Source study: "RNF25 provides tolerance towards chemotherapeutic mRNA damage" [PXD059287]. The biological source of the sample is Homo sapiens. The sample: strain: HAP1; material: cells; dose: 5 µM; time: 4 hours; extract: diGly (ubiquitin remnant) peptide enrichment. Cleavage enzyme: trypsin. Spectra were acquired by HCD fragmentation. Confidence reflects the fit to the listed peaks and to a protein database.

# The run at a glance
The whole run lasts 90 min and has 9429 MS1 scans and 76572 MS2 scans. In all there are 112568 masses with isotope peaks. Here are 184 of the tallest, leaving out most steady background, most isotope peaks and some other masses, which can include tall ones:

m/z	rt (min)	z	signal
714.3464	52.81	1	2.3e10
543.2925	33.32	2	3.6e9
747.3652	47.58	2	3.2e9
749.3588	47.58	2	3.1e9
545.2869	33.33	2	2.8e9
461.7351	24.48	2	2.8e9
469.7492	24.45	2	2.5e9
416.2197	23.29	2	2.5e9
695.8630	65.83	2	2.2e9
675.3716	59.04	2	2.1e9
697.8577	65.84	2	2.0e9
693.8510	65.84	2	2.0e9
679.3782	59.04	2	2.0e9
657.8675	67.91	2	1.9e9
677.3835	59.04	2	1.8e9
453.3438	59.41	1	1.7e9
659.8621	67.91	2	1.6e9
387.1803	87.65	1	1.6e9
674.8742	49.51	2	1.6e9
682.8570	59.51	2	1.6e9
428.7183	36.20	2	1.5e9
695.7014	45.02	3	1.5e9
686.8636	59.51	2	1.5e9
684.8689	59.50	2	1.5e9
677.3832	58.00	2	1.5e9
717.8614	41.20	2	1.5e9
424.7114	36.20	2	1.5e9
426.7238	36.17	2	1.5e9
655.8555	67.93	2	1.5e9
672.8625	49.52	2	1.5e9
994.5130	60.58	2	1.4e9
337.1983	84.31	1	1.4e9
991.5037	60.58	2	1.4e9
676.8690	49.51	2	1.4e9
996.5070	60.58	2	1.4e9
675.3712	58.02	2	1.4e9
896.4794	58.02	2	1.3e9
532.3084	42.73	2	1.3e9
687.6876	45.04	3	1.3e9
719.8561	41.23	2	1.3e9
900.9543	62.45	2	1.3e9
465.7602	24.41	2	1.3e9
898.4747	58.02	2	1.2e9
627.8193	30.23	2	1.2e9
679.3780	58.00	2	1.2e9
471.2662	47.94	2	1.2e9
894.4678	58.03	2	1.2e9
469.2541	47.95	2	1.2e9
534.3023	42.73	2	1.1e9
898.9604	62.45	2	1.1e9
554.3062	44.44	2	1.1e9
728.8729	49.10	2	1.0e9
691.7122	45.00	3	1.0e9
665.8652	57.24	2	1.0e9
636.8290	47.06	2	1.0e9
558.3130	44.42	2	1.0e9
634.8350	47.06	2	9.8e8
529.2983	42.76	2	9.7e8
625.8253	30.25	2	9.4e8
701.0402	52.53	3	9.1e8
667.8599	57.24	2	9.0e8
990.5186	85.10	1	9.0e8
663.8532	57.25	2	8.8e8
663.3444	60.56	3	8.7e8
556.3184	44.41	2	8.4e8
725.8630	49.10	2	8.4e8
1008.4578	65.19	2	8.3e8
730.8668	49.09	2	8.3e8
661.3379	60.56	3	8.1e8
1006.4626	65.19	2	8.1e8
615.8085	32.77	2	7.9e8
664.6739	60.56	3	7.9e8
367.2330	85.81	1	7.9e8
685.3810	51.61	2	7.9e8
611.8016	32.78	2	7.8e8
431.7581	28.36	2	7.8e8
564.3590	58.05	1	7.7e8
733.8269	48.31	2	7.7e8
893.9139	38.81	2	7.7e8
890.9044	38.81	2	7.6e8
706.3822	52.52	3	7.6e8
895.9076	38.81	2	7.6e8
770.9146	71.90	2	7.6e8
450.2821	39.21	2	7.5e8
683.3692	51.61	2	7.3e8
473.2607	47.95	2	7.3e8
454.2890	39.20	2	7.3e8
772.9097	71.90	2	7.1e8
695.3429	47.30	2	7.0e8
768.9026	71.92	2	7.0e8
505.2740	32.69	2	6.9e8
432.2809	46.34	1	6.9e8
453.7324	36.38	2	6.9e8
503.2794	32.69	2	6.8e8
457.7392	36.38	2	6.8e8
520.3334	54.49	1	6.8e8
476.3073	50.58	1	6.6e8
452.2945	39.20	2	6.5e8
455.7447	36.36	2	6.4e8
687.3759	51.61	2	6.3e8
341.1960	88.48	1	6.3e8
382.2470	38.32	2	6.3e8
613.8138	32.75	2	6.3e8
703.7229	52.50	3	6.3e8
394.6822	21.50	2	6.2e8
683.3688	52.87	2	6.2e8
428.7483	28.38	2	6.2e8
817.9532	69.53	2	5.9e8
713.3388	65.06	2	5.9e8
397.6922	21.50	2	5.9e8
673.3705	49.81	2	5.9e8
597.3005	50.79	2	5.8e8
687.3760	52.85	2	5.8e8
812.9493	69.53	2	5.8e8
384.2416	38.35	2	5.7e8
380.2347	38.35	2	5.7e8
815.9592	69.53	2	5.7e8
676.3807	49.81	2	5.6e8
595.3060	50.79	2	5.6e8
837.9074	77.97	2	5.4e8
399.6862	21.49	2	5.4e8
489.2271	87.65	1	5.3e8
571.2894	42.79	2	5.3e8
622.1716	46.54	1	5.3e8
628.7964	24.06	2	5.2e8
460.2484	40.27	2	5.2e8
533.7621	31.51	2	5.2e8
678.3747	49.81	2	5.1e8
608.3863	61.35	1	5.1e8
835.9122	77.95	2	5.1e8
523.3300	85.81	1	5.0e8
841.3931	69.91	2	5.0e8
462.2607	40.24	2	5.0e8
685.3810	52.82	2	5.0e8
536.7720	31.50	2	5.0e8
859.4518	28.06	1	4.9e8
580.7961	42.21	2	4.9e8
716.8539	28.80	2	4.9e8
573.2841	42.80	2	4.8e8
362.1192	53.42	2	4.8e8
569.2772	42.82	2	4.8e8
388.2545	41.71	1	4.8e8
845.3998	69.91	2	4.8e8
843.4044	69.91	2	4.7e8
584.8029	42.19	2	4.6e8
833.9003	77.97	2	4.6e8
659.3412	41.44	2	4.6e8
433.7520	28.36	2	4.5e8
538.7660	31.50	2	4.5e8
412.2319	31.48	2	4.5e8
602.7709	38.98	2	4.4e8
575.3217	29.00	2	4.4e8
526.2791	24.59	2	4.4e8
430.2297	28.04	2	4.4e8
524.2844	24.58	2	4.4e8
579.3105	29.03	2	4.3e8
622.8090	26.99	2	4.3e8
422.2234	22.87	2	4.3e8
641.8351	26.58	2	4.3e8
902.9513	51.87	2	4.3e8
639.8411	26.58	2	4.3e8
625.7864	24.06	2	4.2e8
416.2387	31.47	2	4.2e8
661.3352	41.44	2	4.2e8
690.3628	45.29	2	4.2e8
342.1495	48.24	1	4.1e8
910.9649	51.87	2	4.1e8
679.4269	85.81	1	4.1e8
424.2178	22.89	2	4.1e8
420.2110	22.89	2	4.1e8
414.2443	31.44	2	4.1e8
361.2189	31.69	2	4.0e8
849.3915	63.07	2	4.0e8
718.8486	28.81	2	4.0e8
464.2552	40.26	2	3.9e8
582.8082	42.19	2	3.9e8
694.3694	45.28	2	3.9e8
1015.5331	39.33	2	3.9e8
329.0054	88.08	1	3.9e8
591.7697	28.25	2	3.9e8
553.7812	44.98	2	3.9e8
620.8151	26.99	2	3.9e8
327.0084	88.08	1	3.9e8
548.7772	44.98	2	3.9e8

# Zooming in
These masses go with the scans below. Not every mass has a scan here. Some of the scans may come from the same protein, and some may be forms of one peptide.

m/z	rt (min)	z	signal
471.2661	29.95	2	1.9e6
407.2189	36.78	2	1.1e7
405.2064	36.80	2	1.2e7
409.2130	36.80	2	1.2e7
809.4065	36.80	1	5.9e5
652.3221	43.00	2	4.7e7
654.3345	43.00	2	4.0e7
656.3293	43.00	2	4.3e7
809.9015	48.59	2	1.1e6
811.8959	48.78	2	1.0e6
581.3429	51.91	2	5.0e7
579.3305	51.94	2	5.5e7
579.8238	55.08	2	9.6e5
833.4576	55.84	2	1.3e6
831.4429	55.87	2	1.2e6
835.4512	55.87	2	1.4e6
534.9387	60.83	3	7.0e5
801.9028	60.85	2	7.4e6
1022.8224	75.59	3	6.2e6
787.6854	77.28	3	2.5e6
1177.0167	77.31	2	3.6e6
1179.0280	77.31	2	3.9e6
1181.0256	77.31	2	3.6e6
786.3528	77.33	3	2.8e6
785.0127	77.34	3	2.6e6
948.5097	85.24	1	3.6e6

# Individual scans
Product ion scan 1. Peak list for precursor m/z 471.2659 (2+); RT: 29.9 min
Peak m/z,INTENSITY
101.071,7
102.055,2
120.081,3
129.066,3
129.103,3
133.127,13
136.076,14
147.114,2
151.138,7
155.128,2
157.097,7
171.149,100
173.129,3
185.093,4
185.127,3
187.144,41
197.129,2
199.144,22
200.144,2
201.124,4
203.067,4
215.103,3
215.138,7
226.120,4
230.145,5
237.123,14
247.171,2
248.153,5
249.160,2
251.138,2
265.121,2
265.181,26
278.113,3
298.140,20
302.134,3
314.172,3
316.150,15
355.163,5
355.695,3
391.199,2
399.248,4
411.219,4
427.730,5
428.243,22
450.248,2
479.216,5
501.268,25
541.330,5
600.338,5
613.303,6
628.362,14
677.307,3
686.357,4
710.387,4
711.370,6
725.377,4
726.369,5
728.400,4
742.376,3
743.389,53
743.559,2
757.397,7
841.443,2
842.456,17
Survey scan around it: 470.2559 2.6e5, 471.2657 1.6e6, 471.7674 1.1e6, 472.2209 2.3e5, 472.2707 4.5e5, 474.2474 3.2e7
First choice: VVDSLYNK(+4.03), high, 99%
From: 26S proteasome non-ATPase regulatory subunit 11 (PSMD11, O00231)
Assigned peaks: 171.149 (a2); 743.389 (y6); 265.181 (y2); 199.144 (b2); 428.243 (y3); 298.140 (internal-DSL-H2O); 842.456 (y7); 316.150 (internal-DSL); 628.362 (y5); 136.076 (imm(Y)); 133.127 (y1-H2O); 151.138 (y1); 248.153 (y2-NH3); 726.369 (y6-NH3); 541.330 (y4); 479.216 (internal-DSLY); 201.124 (internal-SL); 725.377 (y6-H2O); 411.219 (y3-NH3); 203.067 (internal-DS); 302.134 (internal-VDS); 278.113 (internal-YN); 173.129 (internal-SL-CO); 215.103 (internal-VD); 314.172 (b3); 391.199 (internal-LYN); 247.171 (y2-H2O)

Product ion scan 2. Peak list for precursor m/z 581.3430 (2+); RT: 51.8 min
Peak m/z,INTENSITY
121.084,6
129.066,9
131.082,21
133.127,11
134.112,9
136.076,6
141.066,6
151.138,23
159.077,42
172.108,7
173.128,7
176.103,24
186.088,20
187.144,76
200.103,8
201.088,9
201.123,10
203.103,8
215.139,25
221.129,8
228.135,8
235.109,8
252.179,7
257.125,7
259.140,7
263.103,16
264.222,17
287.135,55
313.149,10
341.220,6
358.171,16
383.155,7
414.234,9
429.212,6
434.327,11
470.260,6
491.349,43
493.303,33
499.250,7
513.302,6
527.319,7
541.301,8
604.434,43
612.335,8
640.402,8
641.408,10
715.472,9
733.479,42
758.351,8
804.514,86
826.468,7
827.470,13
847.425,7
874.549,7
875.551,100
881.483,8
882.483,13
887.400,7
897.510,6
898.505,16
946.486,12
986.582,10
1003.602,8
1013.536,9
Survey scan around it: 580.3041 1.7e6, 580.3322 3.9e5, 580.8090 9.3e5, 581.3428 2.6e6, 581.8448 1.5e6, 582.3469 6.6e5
First choice: TGQAAELGGLLK(+4.03), high, 99%
From: 26S proteasome non-ATPase regulatory subunit 11 (PSMD11, O00231)
Assigned peaks: 875.551 (y9); 804.514 (y8); 287.135 (b3); 604.434 (y6); 491.349 (y5); 733.479 (y7); 159.077 (b2); 493.303 (y10-H2O++); 151.138 (y1); 131.082 (a2); 186.088 (internal-GQ); 264.222 (y2); 358.171 (b4); 434.327 (y4); 133.127 (y1-H2O); 986.582 (y10-NH3); 134.112 (y1-NH3); 201.088 (internal-AE); 715.472 (y7-H2O); 228.135 (internal-LGG); 200.103 (internal-QA); 1003.602 (y10); 257.125 (internal-GQA); 259.140 (a3); 172.108 (internal-QA-CO); 141.066 (b2-H2O); 341.220 (internal-LGGL); 429.212 (b5)

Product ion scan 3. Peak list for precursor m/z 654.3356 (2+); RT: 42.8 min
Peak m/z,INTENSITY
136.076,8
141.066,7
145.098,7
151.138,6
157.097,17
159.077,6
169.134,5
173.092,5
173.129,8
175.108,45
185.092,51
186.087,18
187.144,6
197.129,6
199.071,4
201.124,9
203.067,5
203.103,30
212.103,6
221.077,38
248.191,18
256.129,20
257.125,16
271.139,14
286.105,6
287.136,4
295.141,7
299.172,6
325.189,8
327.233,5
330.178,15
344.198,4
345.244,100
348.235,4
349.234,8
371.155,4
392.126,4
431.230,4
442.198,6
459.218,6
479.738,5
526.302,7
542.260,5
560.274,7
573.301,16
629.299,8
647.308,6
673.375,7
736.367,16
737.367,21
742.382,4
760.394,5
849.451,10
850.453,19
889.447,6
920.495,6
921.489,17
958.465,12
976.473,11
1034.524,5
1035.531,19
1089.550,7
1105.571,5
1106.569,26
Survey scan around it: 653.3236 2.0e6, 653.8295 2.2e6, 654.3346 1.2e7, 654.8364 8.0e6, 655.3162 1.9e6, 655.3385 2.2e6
First choice: TTANAIYC[+125.0477]PPK[+4.0251], fairly high, 90%
From: 26S proteasome non-ATPase regulatory subunit 11 (PSMD11, O00231)
Assigned peaks: 345.244 (y3); 185.092 (b2-H2O); 175.108 (a2); 203.103 (b2); 256.129 (b3-H2O); 248.191 (y2); 186.087 (internal-AN); 736.367 (y5); 573.301 (y4); 257.125 (internal-ANA); 849.451 (y6); 136.076 (imm(Y)); 145.098 (internal-TA-CO); 920.495 (y7); 151.138 (y1); 459.218 (b5); 442.198 (b5-NH3); 299.172 (internal-NAI); 173.092 (internal-TA); 327.233 (y3-H2O); 1105.571 (y9); 1034.524 (y8); 392.126 (internal-YC[+125.0477]); 371.155 (b4-NH3); 287.136 (internal-TAN)

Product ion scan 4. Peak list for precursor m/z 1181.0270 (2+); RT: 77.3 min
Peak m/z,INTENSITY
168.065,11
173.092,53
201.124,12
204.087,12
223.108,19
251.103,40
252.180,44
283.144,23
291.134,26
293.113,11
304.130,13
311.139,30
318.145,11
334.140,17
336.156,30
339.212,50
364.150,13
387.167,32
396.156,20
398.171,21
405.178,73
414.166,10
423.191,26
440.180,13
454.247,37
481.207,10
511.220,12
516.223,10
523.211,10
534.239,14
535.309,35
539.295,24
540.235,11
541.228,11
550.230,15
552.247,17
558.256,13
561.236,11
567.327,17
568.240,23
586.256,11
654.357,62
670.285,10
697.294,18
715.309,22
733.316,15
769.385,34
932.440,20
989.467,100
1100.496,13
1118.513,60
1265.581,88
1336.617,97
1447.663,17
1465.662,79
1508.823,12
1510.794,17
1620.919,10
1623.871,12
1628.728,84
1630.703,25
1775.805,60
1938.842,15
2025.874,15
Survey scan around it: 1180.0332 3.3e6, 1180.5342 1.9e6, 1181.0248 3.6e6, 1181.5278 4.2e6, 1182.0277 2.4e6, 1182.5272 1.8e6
First choice: TAYSYFYEAFEGYDSIDSPK(+8.01), high, 99%
From: 26S proteasome non-ATPase regulatory subunit 11 (PSMD11, O00231)
Assigned peaks: 989.467 (y9); 1336.617 (y12); 1265.581 (y11); 1628.728 (y14); 1465.662 (y13); 405.178 (b4-H2O); 654.357 (y6); 1118.513 (y10); 1775.805 (y15); 173.092 (b2); 339.212 (y3); 252.180 (y2); 251.103 (internal-YS); 769.385 (y7); 336.156 (b3); 311.139 (internal-YF); 423.191 (b4); 283.144 (internal-YF-CO); 568.240 (b5-H2O); 715.309 (b6-H2O); 398.171 (internal-SYF); 932.440 (y8); 396.156 (internal-YSY-H2O); 223.108 (internal-YS-CO); 567.327 (y5); 334.140 (internal-FEG); 1447.663 (y13-H2O); 733.316 (b6); 1938.842 (y16); 2025.874 (y17); 364.150 (internal-YEA); 558.256 (a5); 440.180 (internal-FYE); 1100.496 (y10-H2O); 511.220 (internal-FYEA); 201.124 (internal-SI); 586.256 (b5); 318.145 (b3-H2O); 293.113 (internal-YE); 561.236 (internal-YSYF); 414.166 (internal-YSY)

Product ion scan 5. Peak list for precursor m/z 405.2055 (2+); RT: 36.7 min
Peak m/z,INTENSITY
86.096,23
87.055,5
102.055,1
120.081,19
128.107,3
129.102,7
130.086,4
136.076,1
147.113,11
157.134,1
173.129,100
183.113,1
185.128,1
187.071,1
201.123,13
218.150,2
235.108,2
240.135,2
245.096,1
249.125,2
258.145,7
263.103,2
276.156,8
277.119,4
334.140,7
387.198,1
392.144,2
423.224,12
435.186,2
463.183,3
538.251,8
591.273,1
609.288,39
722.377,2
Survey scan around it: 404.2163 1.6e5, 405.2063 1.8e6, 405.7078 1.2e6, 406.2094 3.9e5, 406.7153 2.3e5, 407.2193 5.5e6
First choice: SLADFEK, high, 99%
From: 26S proteasome non-ATPase regulatory subunit 11 (PSMD11, O00231)
Assigned peaks: 173.129 (a2); 609.288 (y5); 86.096 (imm(L/I)); 120.081 (imm(F)); 201.123 (b2); 423.224 (y3); 147.113 (y1); 538.251 (y4); 276.156 (y2); 334.140 (internal-ADF); 258.145 (y2-H2O); 129.102 (y1-H2O); 130.086 (y1-NH3); 277.119 (internal-FE); 463.183 (internal-ADFE); 722.377 (y6); 235.108 (internal-DF-CO); 263.103 (internal-DF); 249.125 (internal-FE-CO); 392.144 (internal-DFE); 185.128 (internal-LA); 102.055 (imm(E)); 187.071 (internal-AD); 157.134 (internal-LA-CO); 183.113 (b2-H2O); 591.273 (y5-H2O)

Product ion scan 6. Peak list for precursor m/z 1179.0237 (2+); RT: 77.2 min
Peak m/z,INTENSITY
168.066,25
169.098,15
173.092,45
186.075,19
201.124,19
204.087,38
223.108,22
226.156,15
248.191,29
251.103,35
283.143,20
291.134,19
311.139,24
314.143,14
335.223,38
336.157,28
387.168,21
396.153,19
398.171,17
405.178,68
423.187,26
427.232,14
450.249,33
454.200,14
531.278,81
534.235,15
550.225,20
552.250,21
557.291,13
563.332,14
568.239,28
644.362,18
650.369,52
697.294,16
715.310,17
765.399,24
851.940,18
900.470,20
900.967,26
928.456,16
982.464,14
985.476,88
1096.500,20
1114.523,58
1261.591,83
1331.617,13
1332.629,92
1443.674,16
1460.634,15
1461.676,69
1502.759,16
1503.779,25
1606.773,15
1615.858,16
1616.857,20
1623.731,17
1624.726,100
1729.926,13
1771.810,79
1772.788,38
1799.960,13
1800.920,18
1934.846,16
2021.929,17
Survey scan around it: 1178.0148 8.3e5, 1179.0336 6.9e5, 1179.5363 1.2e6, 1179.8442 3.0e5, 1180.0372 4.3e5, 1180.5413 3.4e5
Compared with scan 4, the neutral mass is about 4.01 Da lighter. Shared peaks include that scan's b2, b3 and b4. Shifted by that mass: scan 4's y5 to 563.332, y9 to 985.476, y10 to 1114.523, y11 to 1261.591, y12 to 1332.629.
First choice: TAYSYFYEAFEGYDSIDSPK(+4.03), high, 99%
From: 26S proteasome non-ATPase regulatory subunit 11 (PSMD11, O00231)
Assigned peaks: 1624.726 (y14); 1332.629 (y12); 985.476 (y9); 1261.591 (y11); 1771.810 (y15); 1461.676 (y13); 405.178 (b4-H2O); 1114.523 (y10); 650.369 (y6); 173.092 (b2); 335.223 (y3); 251.103 (internal-YS); 450.249 (y4); 248.191 (y2); 568.239 (b5-H2O); 336.157 (b3); 423.187 (b4); 765.399 (y7); 311.139 (internal-YF); 223.108 (internal-YS-CO); 283.143 (internal-YF-CO); 1096.500 (y10-H2O); 201.124 (internal-SI); 715.310 (b6-H2O); 398.171 (internal-SYF); 2021.929 (y17); 1934.846 (y16); 928.456 (y8); 1443.674 (y13-H2O); 563.332 (y5)

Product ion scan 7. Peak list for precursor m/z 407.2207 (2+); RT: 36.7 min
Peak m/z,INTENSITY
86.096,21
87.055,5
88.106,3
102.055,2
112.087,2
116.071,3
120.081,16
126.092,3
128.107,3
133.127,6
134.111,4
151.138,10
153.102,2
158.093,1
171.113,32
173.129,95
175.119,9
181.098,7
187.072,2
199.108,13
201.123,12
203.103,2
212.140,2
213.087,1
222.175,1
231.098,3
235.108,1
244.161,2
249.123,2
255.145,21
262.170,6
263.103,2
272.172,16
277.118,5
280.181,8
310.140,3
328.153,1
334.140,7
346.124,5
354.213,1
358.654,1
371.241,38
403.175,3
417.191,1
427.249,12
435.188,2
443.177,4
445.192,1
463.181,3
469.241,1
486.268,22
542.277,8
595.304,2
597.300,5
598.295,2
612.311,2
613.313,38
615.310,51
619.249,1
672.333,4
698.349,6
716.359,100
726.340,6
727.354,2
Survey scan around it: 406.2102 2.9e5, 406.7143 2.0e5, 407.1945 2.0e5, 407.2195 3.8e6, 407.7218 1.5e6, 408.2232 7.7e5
Compared with scan 5, the neutral mass is about 4.03 Da heavier. Shared peaks include that scan's b2. Shifted by that mass: that scan's y1 to 151.138, y2 to 280.181, y3 to 427.249, y4 to 542.277, y5 to 613.313.
First choice: SLADFEK(+4.03), high, 99%
From: 26S proteasome non-ATPase regulatory subunit 11 (PSMD11, O00231)
Assigned peaks: 173.129 (a2); 613.313 (y5); 86.096 (imm(L/I)); 120.081 (imm(F)); 201.123 (b2); 427.249 (y3); 151.138 (y1); 542.277 (y4); 280.181 (y2); 334.140 (internal-ADF); 262.170 (y2-H2O); 133.127 (y1-H2O); 134.111 (y1-NH3); 463.181 (internal-ADFE); 102.055 (imm(E)); 595.304 (y5-H2O)

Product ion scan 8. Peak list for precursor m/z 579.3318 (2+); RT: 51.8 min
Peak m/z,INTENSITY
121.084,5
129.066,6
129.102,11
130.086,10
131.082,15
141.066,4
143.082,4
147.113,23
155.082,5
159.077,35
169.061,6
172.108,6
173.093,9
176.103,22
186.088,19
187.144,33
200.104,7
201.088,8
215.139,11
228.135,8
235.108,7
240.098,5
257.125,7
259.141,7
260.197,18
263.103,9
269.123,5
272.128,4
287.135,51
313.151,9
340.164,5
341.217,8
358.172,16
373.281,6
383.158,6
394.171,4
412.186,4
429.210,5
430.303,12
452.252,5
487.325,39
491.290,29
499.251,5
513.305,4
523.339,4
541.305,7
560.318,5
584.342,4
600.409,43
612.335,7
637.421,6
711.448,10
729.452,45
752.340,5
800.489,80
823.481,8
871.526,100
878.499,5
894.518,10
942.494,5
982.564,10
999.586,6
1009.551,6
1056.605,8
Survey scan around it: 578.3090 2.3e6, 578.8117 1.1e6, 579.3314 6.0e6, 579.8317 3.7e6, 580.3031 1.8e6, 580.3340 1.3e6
Against scan 2, this peptide measures about 4.02 Da lighter. Shared peaks include scan 2's b2, b3, b4 and b5. Shifted by that mass: scan 2's y1 to 147.113, y2 to 260.197, y4 to 430.303, y5 to 487.325, y6 to 600.409.
First choice: TGQAAELGGLLK, high, 99%
From: 26S proteasome non-ATPase regulatory subunit 11 (PSMD11, O00231)
Assigned peaks: 871.526 (y9); 800.489 (y8); 287.135 (b3); 729.452 (y7); 600.409 (y6); 487.325 (y5); 159.077 (b2); 491.290 (y10-H2O++); 147.113 (y1); 186.088 (internal-GQ); 260.197 (y2); 358.172 (b4); 131.082 (a2); 430.303 (y4); 129.102 (y1-H2O); 130.086 (y1-NH3); 982.564 (y10-NH3); 711.448 (y7-H2O); 173.093 (internal-AE-CO); 228.135 (internal-LGG); 341.217 (internal-LGGL); 201.088 (internal-AE); 1056.605 (y11); 259.141 (a3); 257.125 (internal-GQA); 200.104 (internal-QA); 999.586 (y10); 172.108 (internal-QA-CO); 373.281 (y3); 340.164 (b4-H2O); 429.210 (b5); 269.123 (b3-H2O); 141.066 (b2-H2O); 143.082 (internal-AA); 412.186 (b5-NH3)

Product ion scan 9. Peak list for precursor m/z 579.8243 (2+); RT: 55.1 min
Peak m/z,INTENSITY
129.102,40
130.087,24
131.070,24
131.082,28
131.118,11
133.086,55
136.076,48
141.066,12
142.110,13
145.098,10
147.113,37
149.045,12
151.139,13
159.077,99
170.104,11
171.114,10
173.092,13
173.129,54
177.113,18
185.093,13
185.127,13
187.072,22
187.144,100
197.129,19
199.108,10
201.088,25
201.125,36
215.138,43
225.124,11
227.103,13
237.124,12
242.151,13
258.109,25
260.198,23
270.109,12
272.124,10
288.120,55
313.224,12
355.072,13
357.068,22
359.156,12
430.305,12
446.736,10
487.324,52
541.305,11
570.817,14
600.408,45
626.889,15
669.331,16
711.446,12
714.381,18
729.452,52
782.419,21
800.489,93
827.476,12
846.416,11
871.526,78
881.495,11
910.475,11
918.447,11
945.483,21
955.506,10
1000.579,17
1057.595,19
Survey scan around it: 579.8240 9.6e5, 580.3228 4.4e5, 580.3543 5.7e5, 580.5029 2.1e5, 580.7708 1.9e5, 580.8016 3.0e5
Against scan 8, the neutral mass is about 0.98 Da heavier. Recurring here: that scan's y1, y2, y4, y5, y6, y7, y8 and y9. Shifted by that mass: scan 8's b3 to 288.120, b4 to 359.156, y10 to 1000.579, y11 to 1057.595.
First choice: TGQ(+0.98)AAELGGLLK, high, 99%
From: 26S proteasome non-ATPase regulatory subunit 11 (PSMD11, O00231)
Assigned peaks: 159.077 (b2); 800.489 (y8); 871.526 (y9); 288.120 (b3); 487.324 (y5); 729.452 (y7); 600.408 (y6); 129.102 (y1-H2O); 147.113 (y1); 131.082 (a2); 258.109 (internal-GQ(+0.98)A); 201.088 (internal-Q(+0.98)A); 130.087 (y1-NH3); 260.198 (y2); 187.072 (internal-GQ(+0.98)); 1057.595 (y11); 1000.579 (y10); 570.817 (p-H2O++); 173.092 (internal-Q(+0.98)A-CO); 711.446 (y7-H2O); 359.156 (b4); 430.305 (y4); 270.109 (b3-H2O); 141.066 (b2-H2O); 171.114 (internal-LG); 272.124 (internal-Q(+0.98)AA)

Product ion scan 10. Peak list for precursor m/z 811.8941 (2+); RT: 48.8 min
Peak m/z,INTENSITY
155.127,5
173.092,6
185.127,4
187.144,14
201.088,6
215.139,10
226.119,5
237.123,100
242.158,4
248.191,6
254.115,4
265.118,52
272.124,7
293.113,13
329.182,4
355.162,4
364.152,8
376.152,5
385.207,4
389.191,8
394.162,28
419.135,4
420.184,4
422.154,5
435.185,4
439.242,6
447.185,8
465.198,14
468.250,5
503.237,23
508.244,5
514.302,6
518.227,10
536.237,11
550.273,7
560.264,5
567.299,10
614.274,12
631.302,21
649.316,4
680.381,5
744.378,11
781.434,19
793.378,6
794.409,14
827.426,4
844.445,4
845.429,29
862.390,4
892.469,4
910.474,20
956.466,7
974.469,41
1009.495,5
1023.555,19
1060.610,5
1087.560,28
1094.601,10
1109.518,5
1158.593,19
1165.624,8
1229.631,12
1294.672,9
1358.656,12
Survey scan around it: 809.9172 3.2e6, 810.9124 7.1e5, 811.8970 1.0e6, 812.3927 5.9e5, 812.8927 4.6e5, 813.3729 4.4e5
First choice: TYEAALETIQNM(+15.99)SK(+8.01), high, 99%
From: 26S proteasome non-ATPase regulatory subunit 11 (PSMD11, O00231)
Assigned peaks: 237.123 (a2); 265.118 (b2); 974.469 (y8); 845.429 (y7); 394.162 (b3); 1087.560 (y9); 503.237 (y4); 631.302 (y5); 910.474 (y8-CH4SO); 1023.555 (y9-CH4SO); 1158.593 (y10); 781.434 (y7-CH4SO); 465.198 (b4); 187.144 (internal-TI-CO); 293.113 (internal-YE); 1229.631 (y11); 614.274 (y5-NH3); 1358.656 (y12); 536.237 (b5); 744.378 (y6); 518.227 (b5-H2O); 567.299 (y5-CH4SO); 215.139 (internal-TI); 1294.672 (y12-CH4SO); 364.152 (internal-YEA); 389.191 (y3); 1165.624 (y11-CH4SO); 447.185 (b4-H2O); 956.466 (y8-H2O); 272.124 (internal-EAA); 201.088 (internal-EA); 173.092 (internal-EA-CO); 439.242 (y4-CH4SO); 508.244 (a5); 376.152 (b3-H2O); 155.127 (y1); 680.381 (y6-CH4SO); 827.426 (y7-H2O); 649.316 (b6); 385.207 (internal-EAAL); 242.158 (y2); 435.185 (internal-YEAA); 254.115 (internal-EAA-H2O); 185.127 (internal-AL)

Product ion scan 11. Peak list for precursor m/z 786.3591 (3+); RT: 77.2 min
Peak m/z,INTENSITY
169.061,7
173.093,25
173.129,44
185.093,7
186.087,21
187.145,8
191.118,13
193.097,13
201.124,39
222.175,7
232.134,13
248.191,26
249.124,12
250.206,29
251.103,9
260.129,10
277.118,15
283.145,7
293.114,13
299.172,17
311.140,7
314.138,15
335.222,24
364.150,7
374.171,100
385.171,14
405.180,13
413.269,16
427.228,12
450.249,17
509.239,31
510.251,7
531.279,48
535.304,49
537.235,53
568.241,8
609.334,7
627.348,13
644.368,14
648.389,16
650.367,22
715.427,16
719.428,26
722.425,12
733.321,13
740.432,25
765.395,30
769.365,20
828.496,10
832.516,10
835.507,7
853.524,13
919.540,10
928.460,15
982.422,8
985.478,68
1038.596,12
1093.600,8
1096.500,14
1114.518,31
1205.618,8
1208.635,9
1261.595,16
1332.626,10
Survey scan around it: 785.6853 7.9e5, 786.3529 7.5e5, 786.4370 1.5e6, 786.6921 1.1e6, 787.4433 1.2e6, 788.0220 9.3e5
The same neutral mass as scan 6, in a different charge state and at about the same time. Recurring here: that scan's y4, y6, y7, y8, y9, y10, y11 and y12.
First choice: TAYSYFYEAFEGYDSIDSPK(+4.03), fairly high, 90%
From: 26S proteasome non-ATPase regulatory subunit 11 (PSMD11, O00231)
Assigned peaks: 985.478 (y9); 1114.518 (y10); 765.395 (y7); 248.191 (y2); 173.093 (b2); 335.222 (y3); 650.367 (y6); 450.249 (y4); 1261.595 (y11); 928.460 (y8); 733.321 (b6); 405.180 (b4-H2O); 1332.626 (y12); 568.241 (b5-H2O); 364.150 (internal-YEA)

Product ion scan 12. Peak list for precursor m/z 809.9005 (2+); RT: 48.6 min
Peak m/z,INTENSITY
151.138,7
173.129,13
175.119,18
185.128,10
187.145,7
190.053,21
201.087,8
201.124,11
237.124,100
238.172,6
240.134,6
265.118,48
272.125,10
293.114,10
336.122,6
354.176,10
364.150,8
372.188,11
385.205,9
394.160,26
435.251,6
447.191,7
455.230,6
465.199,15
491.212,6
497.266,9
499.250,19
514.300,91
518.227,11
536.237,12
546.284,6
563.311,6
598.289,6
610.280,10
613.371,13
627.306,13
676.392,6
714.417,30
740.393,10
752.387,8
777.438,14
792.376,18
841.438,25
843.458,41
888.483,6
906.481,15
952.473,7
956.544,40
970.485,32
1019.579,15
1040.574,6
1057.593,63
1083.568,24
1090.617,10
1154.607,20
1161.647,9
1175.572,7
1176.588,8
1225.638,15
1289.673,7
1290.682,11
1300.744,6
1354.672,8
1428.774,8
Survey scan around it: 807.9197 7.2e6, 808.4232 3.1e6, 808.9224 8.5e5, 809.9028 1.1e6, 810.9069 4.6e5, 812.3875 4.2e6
Compared with scan 10, the neutral mass is about 3.99 Da lighter. Shared peaks include that scan's b2, b3, b4 and b5. Moved by the same mass: scan 10's y1 to 151.138, y2 to 238.172, y3 to 385.205, y4 to 499.250, y5 to 627.306.
First choice: TYEAALETIQNM(+15.99)SK(+4.03), high, 99%
From: 26S proteasome non-ATPase regulatory subunit 11 (PSMD11, O00231)
Assigned peaks: 237.124 (a2); 265.118 (b2); 970.485 (y8); 394.160 (b3); 841.438 (y7); 1083.568 (y9); 1154.607 (y10); 499.250 (y4); 1225.638 (y11); 906.481 (y8-CH4SO); 465.199 (b4); 777.438 (y7-CH4SO); 627.306 (y5); 536.237 (b5); 1290.682 (y12-CH4SO); 518.227 (b5-H2O); 272.125 (internal-EAA); 293.114 (internal-YE); 740.393 (y6); 185.128 (internal-AL); 610.280 (y5-NH3); 385.205 (y3); 1161.647 (y11-CH4SO); 364.150 (internal-YEA); 1354.672 (y12); 201.087 (internal-EA); 447.191 (b4-H2O); 952.473 (y8-H2O); 151.138 (y1); 676.392 (y6-CH4SO); 238.172 (y2); 435.251 (y4-CH4SO); 563.311 (y5-CH4SO)

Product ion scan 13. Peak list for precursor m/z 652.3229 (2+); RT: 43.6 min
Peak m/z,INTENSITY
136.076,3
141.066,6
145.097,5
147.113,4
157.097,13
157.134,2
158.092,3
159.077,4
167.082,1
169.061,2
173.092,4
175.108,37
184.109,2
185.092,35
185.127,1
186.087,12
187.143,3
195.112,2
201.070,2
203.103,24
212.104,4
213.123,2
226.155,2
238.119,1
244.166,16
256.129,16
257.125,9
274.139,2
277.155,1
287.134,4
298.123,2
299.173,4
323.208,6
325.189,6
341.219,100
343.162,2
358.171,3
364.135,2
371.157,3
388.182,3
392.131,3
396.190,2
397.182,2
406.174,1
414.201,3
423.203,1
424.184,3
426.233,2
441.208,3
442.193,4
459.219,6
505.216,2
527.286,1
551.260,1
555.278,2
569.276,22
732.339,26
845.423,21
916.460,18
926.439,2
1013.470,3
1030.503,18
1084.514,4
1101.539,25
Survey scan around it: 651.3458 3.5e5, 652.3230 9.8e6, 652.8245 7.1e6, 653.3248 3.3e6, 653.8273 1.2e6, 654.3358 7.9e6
Against scan 3, the neutral mass is about 4.03 Da lighter. Recurring here: that scan's b2 and b5. Moved by the same mass: scan 3's y1 to 147.113, y2 to 244.166, y3 to 341.219, y4 to 569.276, y5 to 732.339.
First choice: TTANAIYC[+125.0477]PPK, fairly high, 90%
From: 26S proteasome non-ATPase regulatory subunit 11 (PSMD11, O00231)
Assigned peaks: 341.219 (y3); 175.108 (a2); 185.092 (b2-H2O); 732.339 (y5); 1101.539 (y9); 203.103 (b2); 569.276 (y4); 845.423 (y6); 1030.503 (y8); 916.460 (y7); 244.166 (y2); 256.129 (b3-H2O); 186.087 (internal-AN); 257.125 (internal-ANA); 323.208 (y3-H2O); 459.219 (b5); 145.097 (internal-TA-CO); 442.193 (b5-NH3); 173.092 (internal-TA); 147.113 (y1); 299.173 (internal-NAI); 1084.514 (y9-NH3); 287.134 (internal-TAN); 371.157 (b4-NH3); 158.092 (internal-AN-CO); 1013.470 (y8-NH3); 136.076 (imm(Y)); 441.208 (b5-H2O); 358.171 (internal-TANA); 388.182 (b4); 226.155 (y2-H2O); 157.134 (internal-AI-CO); 274.139 (b3); 555.278 (b6-NH3); 505.216 (internal-IYC[+125.0477]); 195.112 (internal-PP); 185.127 (internal-AI); 277.155 (internal-IY)

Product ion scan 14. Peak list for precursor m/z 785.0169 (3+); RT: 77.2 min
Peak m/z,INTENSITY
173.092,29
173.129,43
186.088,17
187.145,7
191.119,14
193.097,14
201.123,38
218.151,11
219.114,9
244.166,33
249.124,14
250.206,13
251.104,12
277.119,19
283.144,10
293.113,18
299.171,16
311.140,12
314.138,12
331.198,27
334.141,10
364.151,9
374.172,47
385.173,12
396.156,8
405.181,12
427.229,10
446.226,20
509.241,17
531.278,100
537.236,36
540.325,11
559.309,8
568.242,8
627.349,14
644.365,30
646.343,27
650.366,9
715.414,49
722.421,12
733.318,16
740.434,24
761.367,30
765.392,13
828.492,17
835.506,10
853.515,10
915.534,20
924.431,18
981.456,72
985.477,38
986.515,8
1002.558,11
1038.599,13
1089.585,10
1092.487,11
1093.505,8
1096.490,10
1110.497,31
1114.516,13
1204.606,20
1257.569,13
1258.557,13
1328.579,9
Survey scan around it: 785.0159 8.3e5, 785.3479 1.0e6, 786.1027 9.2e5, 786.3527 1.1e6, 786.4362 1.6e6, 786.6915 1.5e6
Compared with scan 6, this peptide measures about 4.00 Da lighter. Recurring here: scan 6's b2. Moved by the same mass: that scan's y8 to 924.431, y9 to 981.456, y10 to 1110.497, y11 to 1257.569.
First choice: TAYSYFYEAFEGYDSIDSPK, high, 99%
From: 26S proteasome non-ATPase regulatory subunit 11 (PSMD11, O00231)
Assigned peaks: 981.456 (y9); 244.166 (y2); 1110.497 (y10); 761.367 (y7); 173.092 (b2); 331.198 (y3); 646.343 (y6); 446.226 (y4); 924.431 (y8); 733.318 (b6); 1257.569 (y11); 405.181 (b4-H2O); 1092.487 (y10-H2O); 334.141 (internal-FEG); 364.151 (internal-YEA); 568.242 (b5-H2O); 559.309 (y5)
Another precursor seems to contribute: TVLGQQILGQLDSSSLALPSEAK (3+, m/z 785.77): 201.123 (b2); 218.151 (y2); 531.278 (y5); 627.349 (b6); 644.365 (y6); 740.434 (b7); 853.515 (b8); 1038.599 (b10); 1089.585 (y11); 1204.606 (y12)

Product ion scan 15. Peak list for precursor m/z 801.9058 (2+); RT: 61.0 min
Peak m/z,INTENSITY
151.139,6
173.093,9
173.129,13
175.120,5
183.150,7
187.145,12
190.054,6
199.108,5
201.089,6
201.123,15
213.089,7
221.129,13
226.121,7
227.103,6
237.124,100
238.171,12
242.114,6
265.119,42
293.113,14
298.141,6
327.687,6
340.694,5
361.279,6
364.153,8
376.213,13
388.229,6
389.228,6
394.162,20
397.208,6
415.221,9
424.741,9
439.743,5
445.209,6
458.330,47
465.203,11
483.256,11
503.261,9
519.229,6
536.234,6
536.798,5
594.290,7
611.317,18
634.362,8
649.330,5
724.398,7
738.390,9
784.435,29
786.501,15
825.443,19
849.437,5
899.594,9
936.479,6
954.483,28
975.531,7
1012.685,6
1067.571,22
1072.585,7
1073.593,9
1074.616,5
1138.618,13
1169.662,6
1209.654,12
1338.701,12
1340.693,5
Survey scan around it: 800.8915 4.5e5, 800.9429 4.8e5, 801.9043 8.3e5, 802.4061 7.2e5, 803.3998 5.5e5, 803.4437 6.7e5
Compared with scan 12, the neutral mass is about 15.99 Da lighter. The peaks in common include scan 12's b2, b3, b4, b5, y1 and y2. Shifted by that mass: that scan's y4 to 483.256, y5 to 611.317, y6 to 724.398, y7 to 825.443, y8 to 954.483.
First choice: TYEAALETIQNMSK(+4.03), high, 99%
From: 26S proteasome non-ATPase regulatory subunit 11 (PSMD11, O00231)
Assigned peaks: 237.124 (a2); 265.119 (b2); 954.483 (y8); 1067.571 (y9); 394.162 (b3); 825.443 (y7); 611.317 (y5); 293.113 (internal-YE); 1138.618 (y10); 238.171 (y2); 1209.654 (y11); 1338.701 (y12); 483.256 (y4); 465.203 (b4); 415.221 (internal-ALET); 173.093 (internal-EA-CO); 364.153 (internal-YEA); 724.398 (y6); 594.290 (y5-NH3); 536.234 (b5); 151.139 (y1); 936.479 (y8-H2O); 201.089 (internal-EA); 649.330 (b6)

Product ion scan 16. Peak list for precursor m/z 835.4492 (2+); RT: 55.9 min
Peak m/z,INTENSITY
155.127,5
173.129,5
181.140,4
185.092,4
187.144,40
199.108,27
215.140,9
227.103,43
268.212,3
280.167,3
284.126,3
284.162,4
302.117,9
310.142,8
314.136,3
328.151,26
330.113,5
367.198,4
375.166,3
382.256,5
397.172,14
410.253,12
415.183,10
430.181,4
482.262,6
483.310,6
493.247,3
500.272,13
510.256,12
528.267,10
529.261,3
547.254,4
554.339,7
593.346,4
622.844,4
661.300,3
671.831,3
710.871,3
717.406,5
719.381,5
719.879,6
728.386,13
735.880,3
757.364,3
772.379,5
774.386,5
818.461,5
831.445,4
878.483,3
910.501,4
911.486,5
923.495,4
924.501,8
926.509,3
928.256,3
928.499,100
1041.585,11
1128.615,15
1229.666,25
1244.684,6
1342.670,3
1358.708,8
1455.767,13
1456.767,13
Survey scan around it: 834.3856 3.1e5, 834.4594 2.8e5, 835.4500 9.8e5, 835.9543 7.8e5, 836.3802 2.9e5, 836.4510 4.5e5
First choice: TLPETSLPNYATNLK(+8.01), high, 99%
From: Hyccin (HYCC1, Q9BYI3)
Assigned peaks: 928.499 (y8); 227.103 (internal-PE); 187.144 (a2); 199.108 (internal-PE-CO); 328.151 (internal-PET); 1229.666 (y11); 1128.615 (y10); 728.386 (y13++); 1456.767 (y13 isotope); 1455.767 (y13); 1041.585 (y9); 415.183 (internal-PETS); 528.267 (internal-PETSL); 215.140 (b2); 310.142 (internal-PET-H2O); 1358.708 (y12); 554.339 (y5); 719.879 (y13-NH3++); 483.310 (y4); 155.127 (y1); 719.381 (y13-H2O++); 717.406 (y6); 382.256 (y3); 831.445 (y7); 910.501 (y8-H2O); 547.254 (internal-PNYAT); 375.166 (internal-PNY); 661.300 (internal-PNYATN); 268.212 (y2)

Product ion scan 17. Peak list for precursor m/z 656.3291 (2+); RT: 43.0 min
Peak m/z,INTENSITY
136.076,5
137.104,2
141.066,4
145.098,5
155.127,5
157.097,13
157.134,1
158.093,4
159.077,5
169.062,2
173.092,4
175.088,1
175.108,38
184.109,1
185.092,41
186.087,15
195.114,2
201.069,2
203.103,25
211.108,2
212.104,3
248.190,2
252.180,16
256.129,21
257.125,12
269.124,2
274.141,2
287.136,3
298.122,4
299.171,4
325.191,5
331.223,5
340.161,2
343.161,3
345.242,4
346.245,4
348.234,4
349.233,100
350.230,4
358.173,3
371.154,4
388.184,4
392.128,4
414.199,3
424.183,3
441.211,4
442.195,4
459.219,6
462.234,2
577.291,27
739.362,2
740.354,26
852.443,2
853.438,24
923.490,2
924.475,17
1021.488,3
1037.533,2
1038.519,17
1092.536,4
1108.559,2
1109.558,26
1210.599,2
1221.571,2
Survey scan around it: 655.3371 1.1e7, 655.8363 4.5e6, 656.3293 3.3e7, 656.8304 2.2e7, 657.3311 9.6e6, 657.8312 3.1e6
Compared with scan 13, this peptide measures about 8.01 Da heavier. The peaks in common include scan 13's b2, b3, b4 and b5. Shifted by that mass: that scan's y1 to 155.127, y2 to 252.180, y3 to 349.233, y4 to 577.291, y5 to 740.354.
First choice: TTANAIYC[+125.0477]PPK[+8.0142], fairly high, 90%
From: 26S proteasome non-ATPase regulatory subunit 11 (PSMD11, O00231)
Assigned peaks: 349.233 (y3); 185.092 (b2-H2O); 175.108 (a2); 577.291 (y4); 740.354 (y5); 1109.558 (y9); 203.103 (b2); 853.438 (y6); 256.129 (b3-H2O); 1038.519 (y8); 924.475 (y7); 252.180 (y2); 186.087 (internal-AN); 257.125 (internal-ANA); 459.219 (b5); 136.076 (imm(Y)); 145.098 (internal-TA-CO); 155.127 (y1); 331.223 (y3-H2O); 173.092 (internal-TA); 371.154 (b4-NH3); 1092.536 (y9-NH3); 158.093 (internal-AN-CO); 442.195 (b5-NH3); 388.184 (b4); 392.128 (internal-YC[+125.0477]); 299.171 (internal-NAI); 441.211 (b5-H2O); 358.173 (internal-TANA); 287.136 (internal-TAN); 1021.488 (y8-NH3); 269.124 (internal-TAN-H2O); 1210.599 (y10); 274.141 (b3); 462.234 (internal-NAIY); 195.114 (internal-PP)

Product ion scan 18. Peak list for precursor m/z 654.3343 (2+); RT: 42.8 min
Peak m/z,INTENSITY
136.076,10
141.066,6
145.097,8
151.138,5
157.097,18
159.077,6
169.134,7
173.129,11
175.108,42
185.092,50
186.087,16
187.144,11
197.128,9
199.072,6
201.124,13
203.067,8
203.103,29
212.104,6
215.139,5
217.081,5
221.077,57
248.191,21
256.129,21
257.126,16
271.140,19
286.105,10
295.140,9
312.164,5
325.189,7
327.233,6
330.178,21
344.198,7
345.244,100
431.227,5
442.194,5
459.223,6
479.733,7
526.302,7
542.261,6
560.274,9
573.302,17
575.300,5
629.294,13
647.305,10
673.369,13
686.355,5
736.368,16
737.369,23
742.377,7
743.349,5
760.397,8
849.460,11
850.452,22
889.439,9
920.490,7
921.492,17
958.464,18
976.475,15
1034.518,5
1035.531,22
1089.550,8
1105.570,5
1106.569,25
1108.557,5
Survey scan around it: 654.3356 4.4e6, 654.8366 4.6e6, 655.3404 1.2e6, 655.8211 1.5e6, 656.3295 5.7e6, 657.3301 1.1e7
Same precursor as scan 3 and at about the same time. Shared peaks include that scan's y2, y3, y4, y5, y6, y7, y8 and y9.
First choice: TTANAIYC[+125.0477]PPK[+4.0251], fairly high, 90%
From: 26S proteasome non-ATPase regulatory subunit 11 (PSMD11, O00231)
Assigned peaks: 345.244 (y3); 185.092 (b2-H2O); 175.108 (a2); 203.103 (b2); 256.129 (b3-H2O); 248.191 (y2); 573.302 (y4); 736.368 (y5); 257.126 (internal-ANA); 849.460 (y6); 136.076 (imm(Y)); 920.490 (y7); 459.223 (b5); 327.233 (y3-H2O); 151.138 (y1); 442.194 (b5-NH3); 431.227 (a5); 1034.518 (y8); 1105.570 (y9)

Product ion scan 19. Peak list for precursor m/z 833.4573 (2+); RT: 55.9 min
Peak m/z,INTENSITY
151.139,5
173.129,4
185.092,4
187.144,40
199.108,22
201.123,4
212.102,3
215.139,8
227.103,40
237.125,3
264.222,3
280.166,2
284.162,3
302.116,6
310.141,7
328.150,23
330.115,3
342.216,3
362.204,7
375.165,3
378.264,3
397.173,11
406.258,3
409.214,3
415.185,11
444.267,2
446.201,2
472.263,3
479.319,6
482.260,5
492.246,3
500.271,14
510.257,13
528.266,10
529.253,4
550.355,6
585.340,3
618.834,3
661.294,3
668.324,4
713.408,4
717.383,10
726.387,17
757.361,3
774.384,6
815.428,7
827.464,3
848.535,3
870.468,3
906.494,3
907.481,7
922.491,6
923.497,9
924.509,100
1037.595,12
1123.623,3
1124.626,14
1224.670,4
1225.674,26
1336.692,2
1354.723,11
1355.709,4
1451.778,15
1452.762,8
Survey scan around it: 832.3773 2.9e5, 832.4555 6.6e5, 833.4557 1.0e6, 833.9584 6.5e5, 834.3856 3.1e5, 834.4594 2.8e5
Compared with scan 16, the neutral mass is about 3.98 Da lighter. Recurring here: scan 16's b2. Moved by the same mass: that scan's y1 to 151.139, y2 to 264.222, y3 to 378.264, y4 to 479.319, y5 to 550.355.
First choice: TLPETSLPNYATNLK(+4.03), high, 99%
From: Hyccin (HYCC1, Q9BYI3)
Assigned peaks: 924.509 (y8); 227.103 (internal-PE); 187.144 (a2); 1225.674 (y11); 328.150 (internal-PET); 199.108 (internal-PE-CO); 726.387 (y13++); 1451.778 (y13); 1124.626 (y10); 1037.595 (y9); 415.185 (internal-PETS); 1354.723 (y12); 717.383 (y13-H2O++); 528.266 (internal-PETSL); 215.139 (b2); 310.141 (internal-PET-H2O); 907.481 (y8-NH3); 479.319 (y4); 550.355 (y5); 151.139 (y1); 173.129 (internal-SL-CO); 713.408 (y6); 201.123 (internal-SL); 378.264 (y3); 264.222 (y2); 212.102 (internal-PN); 827.464 (y7); 906.494 (y8-H2O); 661.294 (internal-PNYATN); 375.165 (internal-PNY); 446.201 (internal-PNYA); 1336.692 (y12-H2O)

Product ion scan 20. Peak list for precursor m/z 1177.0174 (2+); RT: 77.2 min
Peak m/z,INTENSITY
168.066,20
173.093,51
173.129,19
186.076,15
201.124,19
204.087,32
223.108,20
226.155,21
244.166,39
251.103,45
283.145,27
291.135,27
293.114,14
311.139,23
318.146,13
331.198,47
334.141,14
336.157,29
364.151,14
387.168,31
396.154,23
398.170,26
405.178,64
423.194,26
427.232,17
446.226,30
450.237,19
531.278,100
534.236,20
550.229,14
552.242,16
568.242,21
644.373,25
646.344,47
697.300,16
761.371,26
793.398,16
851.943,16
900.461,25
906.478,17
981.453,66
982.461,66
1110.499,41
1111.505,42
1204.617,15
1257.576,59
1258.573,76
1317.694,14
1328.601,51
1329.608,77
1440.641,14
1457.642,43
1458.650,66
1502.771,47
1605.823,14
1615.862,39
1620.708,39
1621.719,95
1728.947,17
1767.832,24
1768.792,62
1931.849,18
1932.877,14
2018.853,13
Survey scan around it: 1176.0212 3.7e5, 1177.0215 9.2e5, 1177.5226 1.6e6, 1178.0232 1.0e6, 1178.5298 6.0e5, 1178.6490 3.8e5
Same neutral mass as scan 14, at another charge and at about the same time. The peaks in common include scan 14's y2, y3, y4, y6, y7, y9, y10 and y11.
First choice: TAYSYFYEAFEGYDSIDSPK, high, 99%
From: 26S proteasome non-ATPase regulatory subunit 11 (PSMD11, O00231)
Assigned peaks: 1329.608 (y12 isotope); 1258.573 (y11 isotope); 982.461 (y9 isotope); 1458.650 (y13 isotope); 981.453 (y9); 405.178 (b4-H2O); 1257.576 (y11); 173.093 (b2); 1328.601 (y12); 646.344 (y6); 331.198 (y3); 1457.642 (y13); 1111.505 (y10 isotope); 1110.499 (y10); 1620.708 (y14); 244.166 (y2); 446.226 (y4); 336.157 (b3); 761.371 (y7); 398.170 (internal-SYF); 423.194 (b4); 568.242 (b5-H2O); 226.155 (y2-H2O); 1440.641 (y13-NH3); 334.141 (internal-FEG); 364.151 (internal-YEA); 318.146 (b3-H2O)

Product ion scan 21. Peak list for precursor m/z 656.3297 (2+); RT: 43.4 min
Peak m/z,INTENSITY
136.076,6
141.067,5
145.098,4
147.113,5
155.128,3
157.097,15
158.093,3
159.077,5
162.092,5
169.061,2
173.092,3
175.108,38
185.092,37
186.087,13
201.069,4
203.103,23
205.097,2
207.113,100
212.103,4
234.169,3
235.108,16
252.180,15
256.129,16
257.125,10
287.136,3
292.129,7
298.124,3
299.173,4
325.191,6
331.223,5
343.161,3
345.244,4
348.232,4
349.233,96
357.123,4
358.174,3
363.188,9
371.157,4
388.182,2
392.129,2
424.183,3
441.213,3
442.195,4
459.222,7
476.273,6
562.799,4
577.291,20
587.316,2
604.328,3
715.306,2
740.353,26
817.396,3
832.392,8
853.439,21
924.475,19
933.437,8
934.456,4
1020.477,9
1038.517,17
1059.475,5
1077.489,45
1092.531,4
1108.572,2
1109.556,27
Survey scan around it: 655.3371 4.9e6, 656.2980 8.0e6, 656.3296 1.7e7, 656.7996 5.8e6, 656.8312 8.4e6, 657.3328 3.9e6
Same precursor as scan 17 and at about the same time. Recurring here: that scan's y2, y3, y4, y5, y6, y7, y8 and y9.
First choice: TTANAIYC[+125.0477]PPK[+8.0142], fairly high, 90%
From: 26S proteasome non-ATPase regulatory subunit 11 (PSMD11, O00231)
Assigned peaks: 349.233 (y3); 175.108 (a2); 185.092 (b2-H2O); 1109.556 (y9); 740.353 (y5); 203.103 (b2); 853.439 (y6); 577.291 (y4); 924.475 (y7); 1038.517 (y8); 256.129 (b3-H2O); 252.180 (y2); 186.087 (internal-AN); 257.125 (internal-ANA); 459.222 (b5); 136.076 (imm(Y)); 331.223 (y3-H2O); 299.173 (internal-NAI); 145.098 (internal-TA-CO); 371.157 (b4-NH3); 1092.531 (y9-NH3); 442.195 (b5-NH3); 173.092 (internal-TA); 155.128 (y1); 158.093 (internal-AN-CO); 358.174 (internal-TANA); 234.169 (y2-H2O); 287.136 (internal-TAN); 441.213 (b5-H2O); 392.129 (internal-YC[+125.0477]); 388.182 (b4)

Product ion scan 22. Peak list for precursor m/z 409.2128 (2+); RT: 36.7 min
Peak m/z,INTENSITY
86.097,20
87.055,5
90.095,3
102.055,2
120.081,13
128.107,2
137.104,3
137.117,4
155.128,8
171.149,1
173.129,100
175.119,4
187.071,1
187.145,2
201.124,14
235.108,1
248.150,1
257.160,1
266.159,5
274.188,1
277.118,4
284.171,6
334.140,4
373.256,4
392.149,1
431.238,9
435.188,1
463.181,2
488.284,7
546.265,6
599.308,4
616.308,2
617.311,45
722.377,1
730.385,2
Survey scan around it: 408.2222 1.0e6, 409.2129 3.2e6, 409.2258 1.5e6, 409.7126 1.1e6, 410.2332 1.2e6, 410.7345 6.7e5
Compared with scan 5, this peptide measures about 8.01 Da heavier. Shared peaks include that scan's b2. Shifted by that mass: that scan's y1 to 155.128, y2 to 284.171, y3 to 431.238, y4 to 546.265, y5 to 617.311.
First choice: SLADFEK(+8.01), high, 99%
From: 26S proteasome non-ATPase regulatory subunit 11 (PSMD11, O00231)
Assigned peaks: 173.129 (a2); 617.311 (y5); 86.097 (imm(L/I)); 201.124 (b2); 120.081 (imm(F)); 431.238 (y3); 155.128 (y1); 284.171 (y2); 546.265 (y4); 266.159 (y2-H2O); 137.117 (y1-H2O); 334.140 (internal-ADF); 277.118 (internal-FE); 730.385 (y6); 102.055 (imm(E)); 463.181 (internal-ADFE); 187.071 (internal-AD)

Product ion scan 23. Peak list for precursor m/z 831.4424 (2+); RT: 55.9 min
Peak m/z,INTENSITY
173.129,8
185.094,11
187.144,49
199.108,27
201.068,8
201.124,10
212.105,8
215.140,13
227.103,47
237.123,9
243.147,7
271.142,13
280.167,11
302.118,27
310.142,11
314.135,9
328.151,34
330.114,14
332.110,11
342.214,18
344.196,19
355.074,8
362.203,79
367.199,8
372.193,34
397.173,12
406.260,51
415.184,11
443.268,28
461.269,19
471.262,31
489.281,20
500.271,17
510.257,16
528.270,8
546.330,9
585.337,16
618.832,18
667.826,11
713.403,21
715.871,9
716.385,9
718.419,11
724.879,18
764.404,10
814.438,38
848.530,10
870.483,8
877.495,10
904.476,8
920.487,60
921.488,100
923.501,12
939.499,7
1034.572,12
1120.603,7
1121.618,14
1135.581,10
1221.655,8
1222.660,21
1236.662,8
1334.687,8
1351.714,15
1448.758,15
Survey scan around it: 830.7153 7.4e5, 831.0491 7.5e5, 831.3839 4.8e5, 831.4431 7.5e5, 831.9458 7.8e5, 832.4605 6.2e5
Relative to scan 19, this peptide measures about 4.03 Da lighter. Recurring here: that scan's b2. Moved by the same mass: scan 19's y5 to 546.330, y8 to 920.487, y10 to 1120.603, y11 to 1221.655.
First choice: TLPETSLPNYATNLK, fairly high, 90%
From: Hyccin (HYCC1, Q9BYI3)
Assigned peaks: 920.487 (y8); 187.144 (a2); 215.140 (b2); 546.330 (y5); 715.871 (y13-NH3++); 1221.655 (y11); 1120.603 (y10)

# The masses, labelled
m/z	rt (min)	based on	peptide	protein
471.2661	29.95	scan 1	VVDSLYNK(+4.03)	PSMD11
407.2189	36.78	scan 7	SLADFEK(+4.03)	PSMD11
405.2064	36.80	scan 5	SLADFEK	PSMD11
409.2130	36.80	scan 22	SLADFEK(+8.01)	PSMD11
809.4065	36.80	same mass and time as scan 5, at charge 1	SLADFEK	PSMD11
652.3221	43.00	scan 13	TTANAIYC[+125.0477]PPK	PSMD11
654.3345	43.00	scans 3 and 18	TTANAIYC[+125.0477]PPK[+4.0251]	PSMD11
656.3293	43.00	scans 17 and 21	TTANAIYC[+125.0477]PPK[+8.0142]	PSMD11
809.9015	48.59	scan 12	TYEAALETIQNM(+15.99)SK(+4.03)	PSMD11
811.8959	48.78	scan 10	TYEAALETIQNM(+15.99)SK(+8.01)	PSMD11
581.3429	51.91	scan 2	TGQAAELGGLLK(+4.03)	PSMD11
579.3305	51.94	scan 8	TGQAAELGGLLK	PSMD11
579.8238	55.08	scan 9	TGQ(+0.98)AAELGGLLK	PSMD11
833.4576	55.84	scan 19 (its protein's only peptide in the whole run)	TLPETSLPNYATNLK(+4.03)	HYCC1 (rests on one peptide)
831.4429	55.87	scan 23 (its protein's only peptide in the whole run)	TLPETSLPNYATNLK	HYCC1 (rests on one peptide)
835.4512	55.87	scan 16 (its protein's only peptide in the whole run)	TLPETSLPNYATNLK(+8.01)	HYCC1 (rests on one peptide)
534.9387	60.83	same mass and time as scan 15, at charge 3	TYEAALETIQNMSK(+4.03)	PSMD11
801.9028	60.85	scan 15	TYEAALETIQNMSK(+4.03)	PSMD11
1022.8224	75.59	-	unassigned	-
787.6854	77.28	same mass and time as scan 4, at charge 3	TAYSYFYEAFEGYDSIDSPK(+8.01)	PSMD11
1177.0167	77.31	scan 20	TAYSYFYEAFEGYDSIDSPK	PSMD11
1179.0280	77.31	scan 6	TAYSYFYEAFEGYDSIDSPK(+4.03)	PSMD11
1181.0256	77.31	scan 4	TAYSYFYEAFEGYDSIDSPK(+8.01)	PSMD11
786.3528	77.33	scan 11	TAYSYFYEAFEGYDSIDSPK(+4.03)	PSMD11
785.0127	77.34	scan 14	TAYSYFYEAFEGYDSIDSPK	PSMD11
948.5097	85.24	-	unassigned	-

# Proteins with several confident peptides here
- Scans 1, 2, 3, 4, 5, 6, 7, 8, 9, 10, 11, 12, 13, 14, 15, 17, 18, 20, 21 and 22: 6 peptides of 26S proteasome non-ATPase regulatory subunit 11 (PSMD11, O00231). These scans cover residues 60-71, 195-205, 227-246, 298-304 and 396-417 of its 422 residues.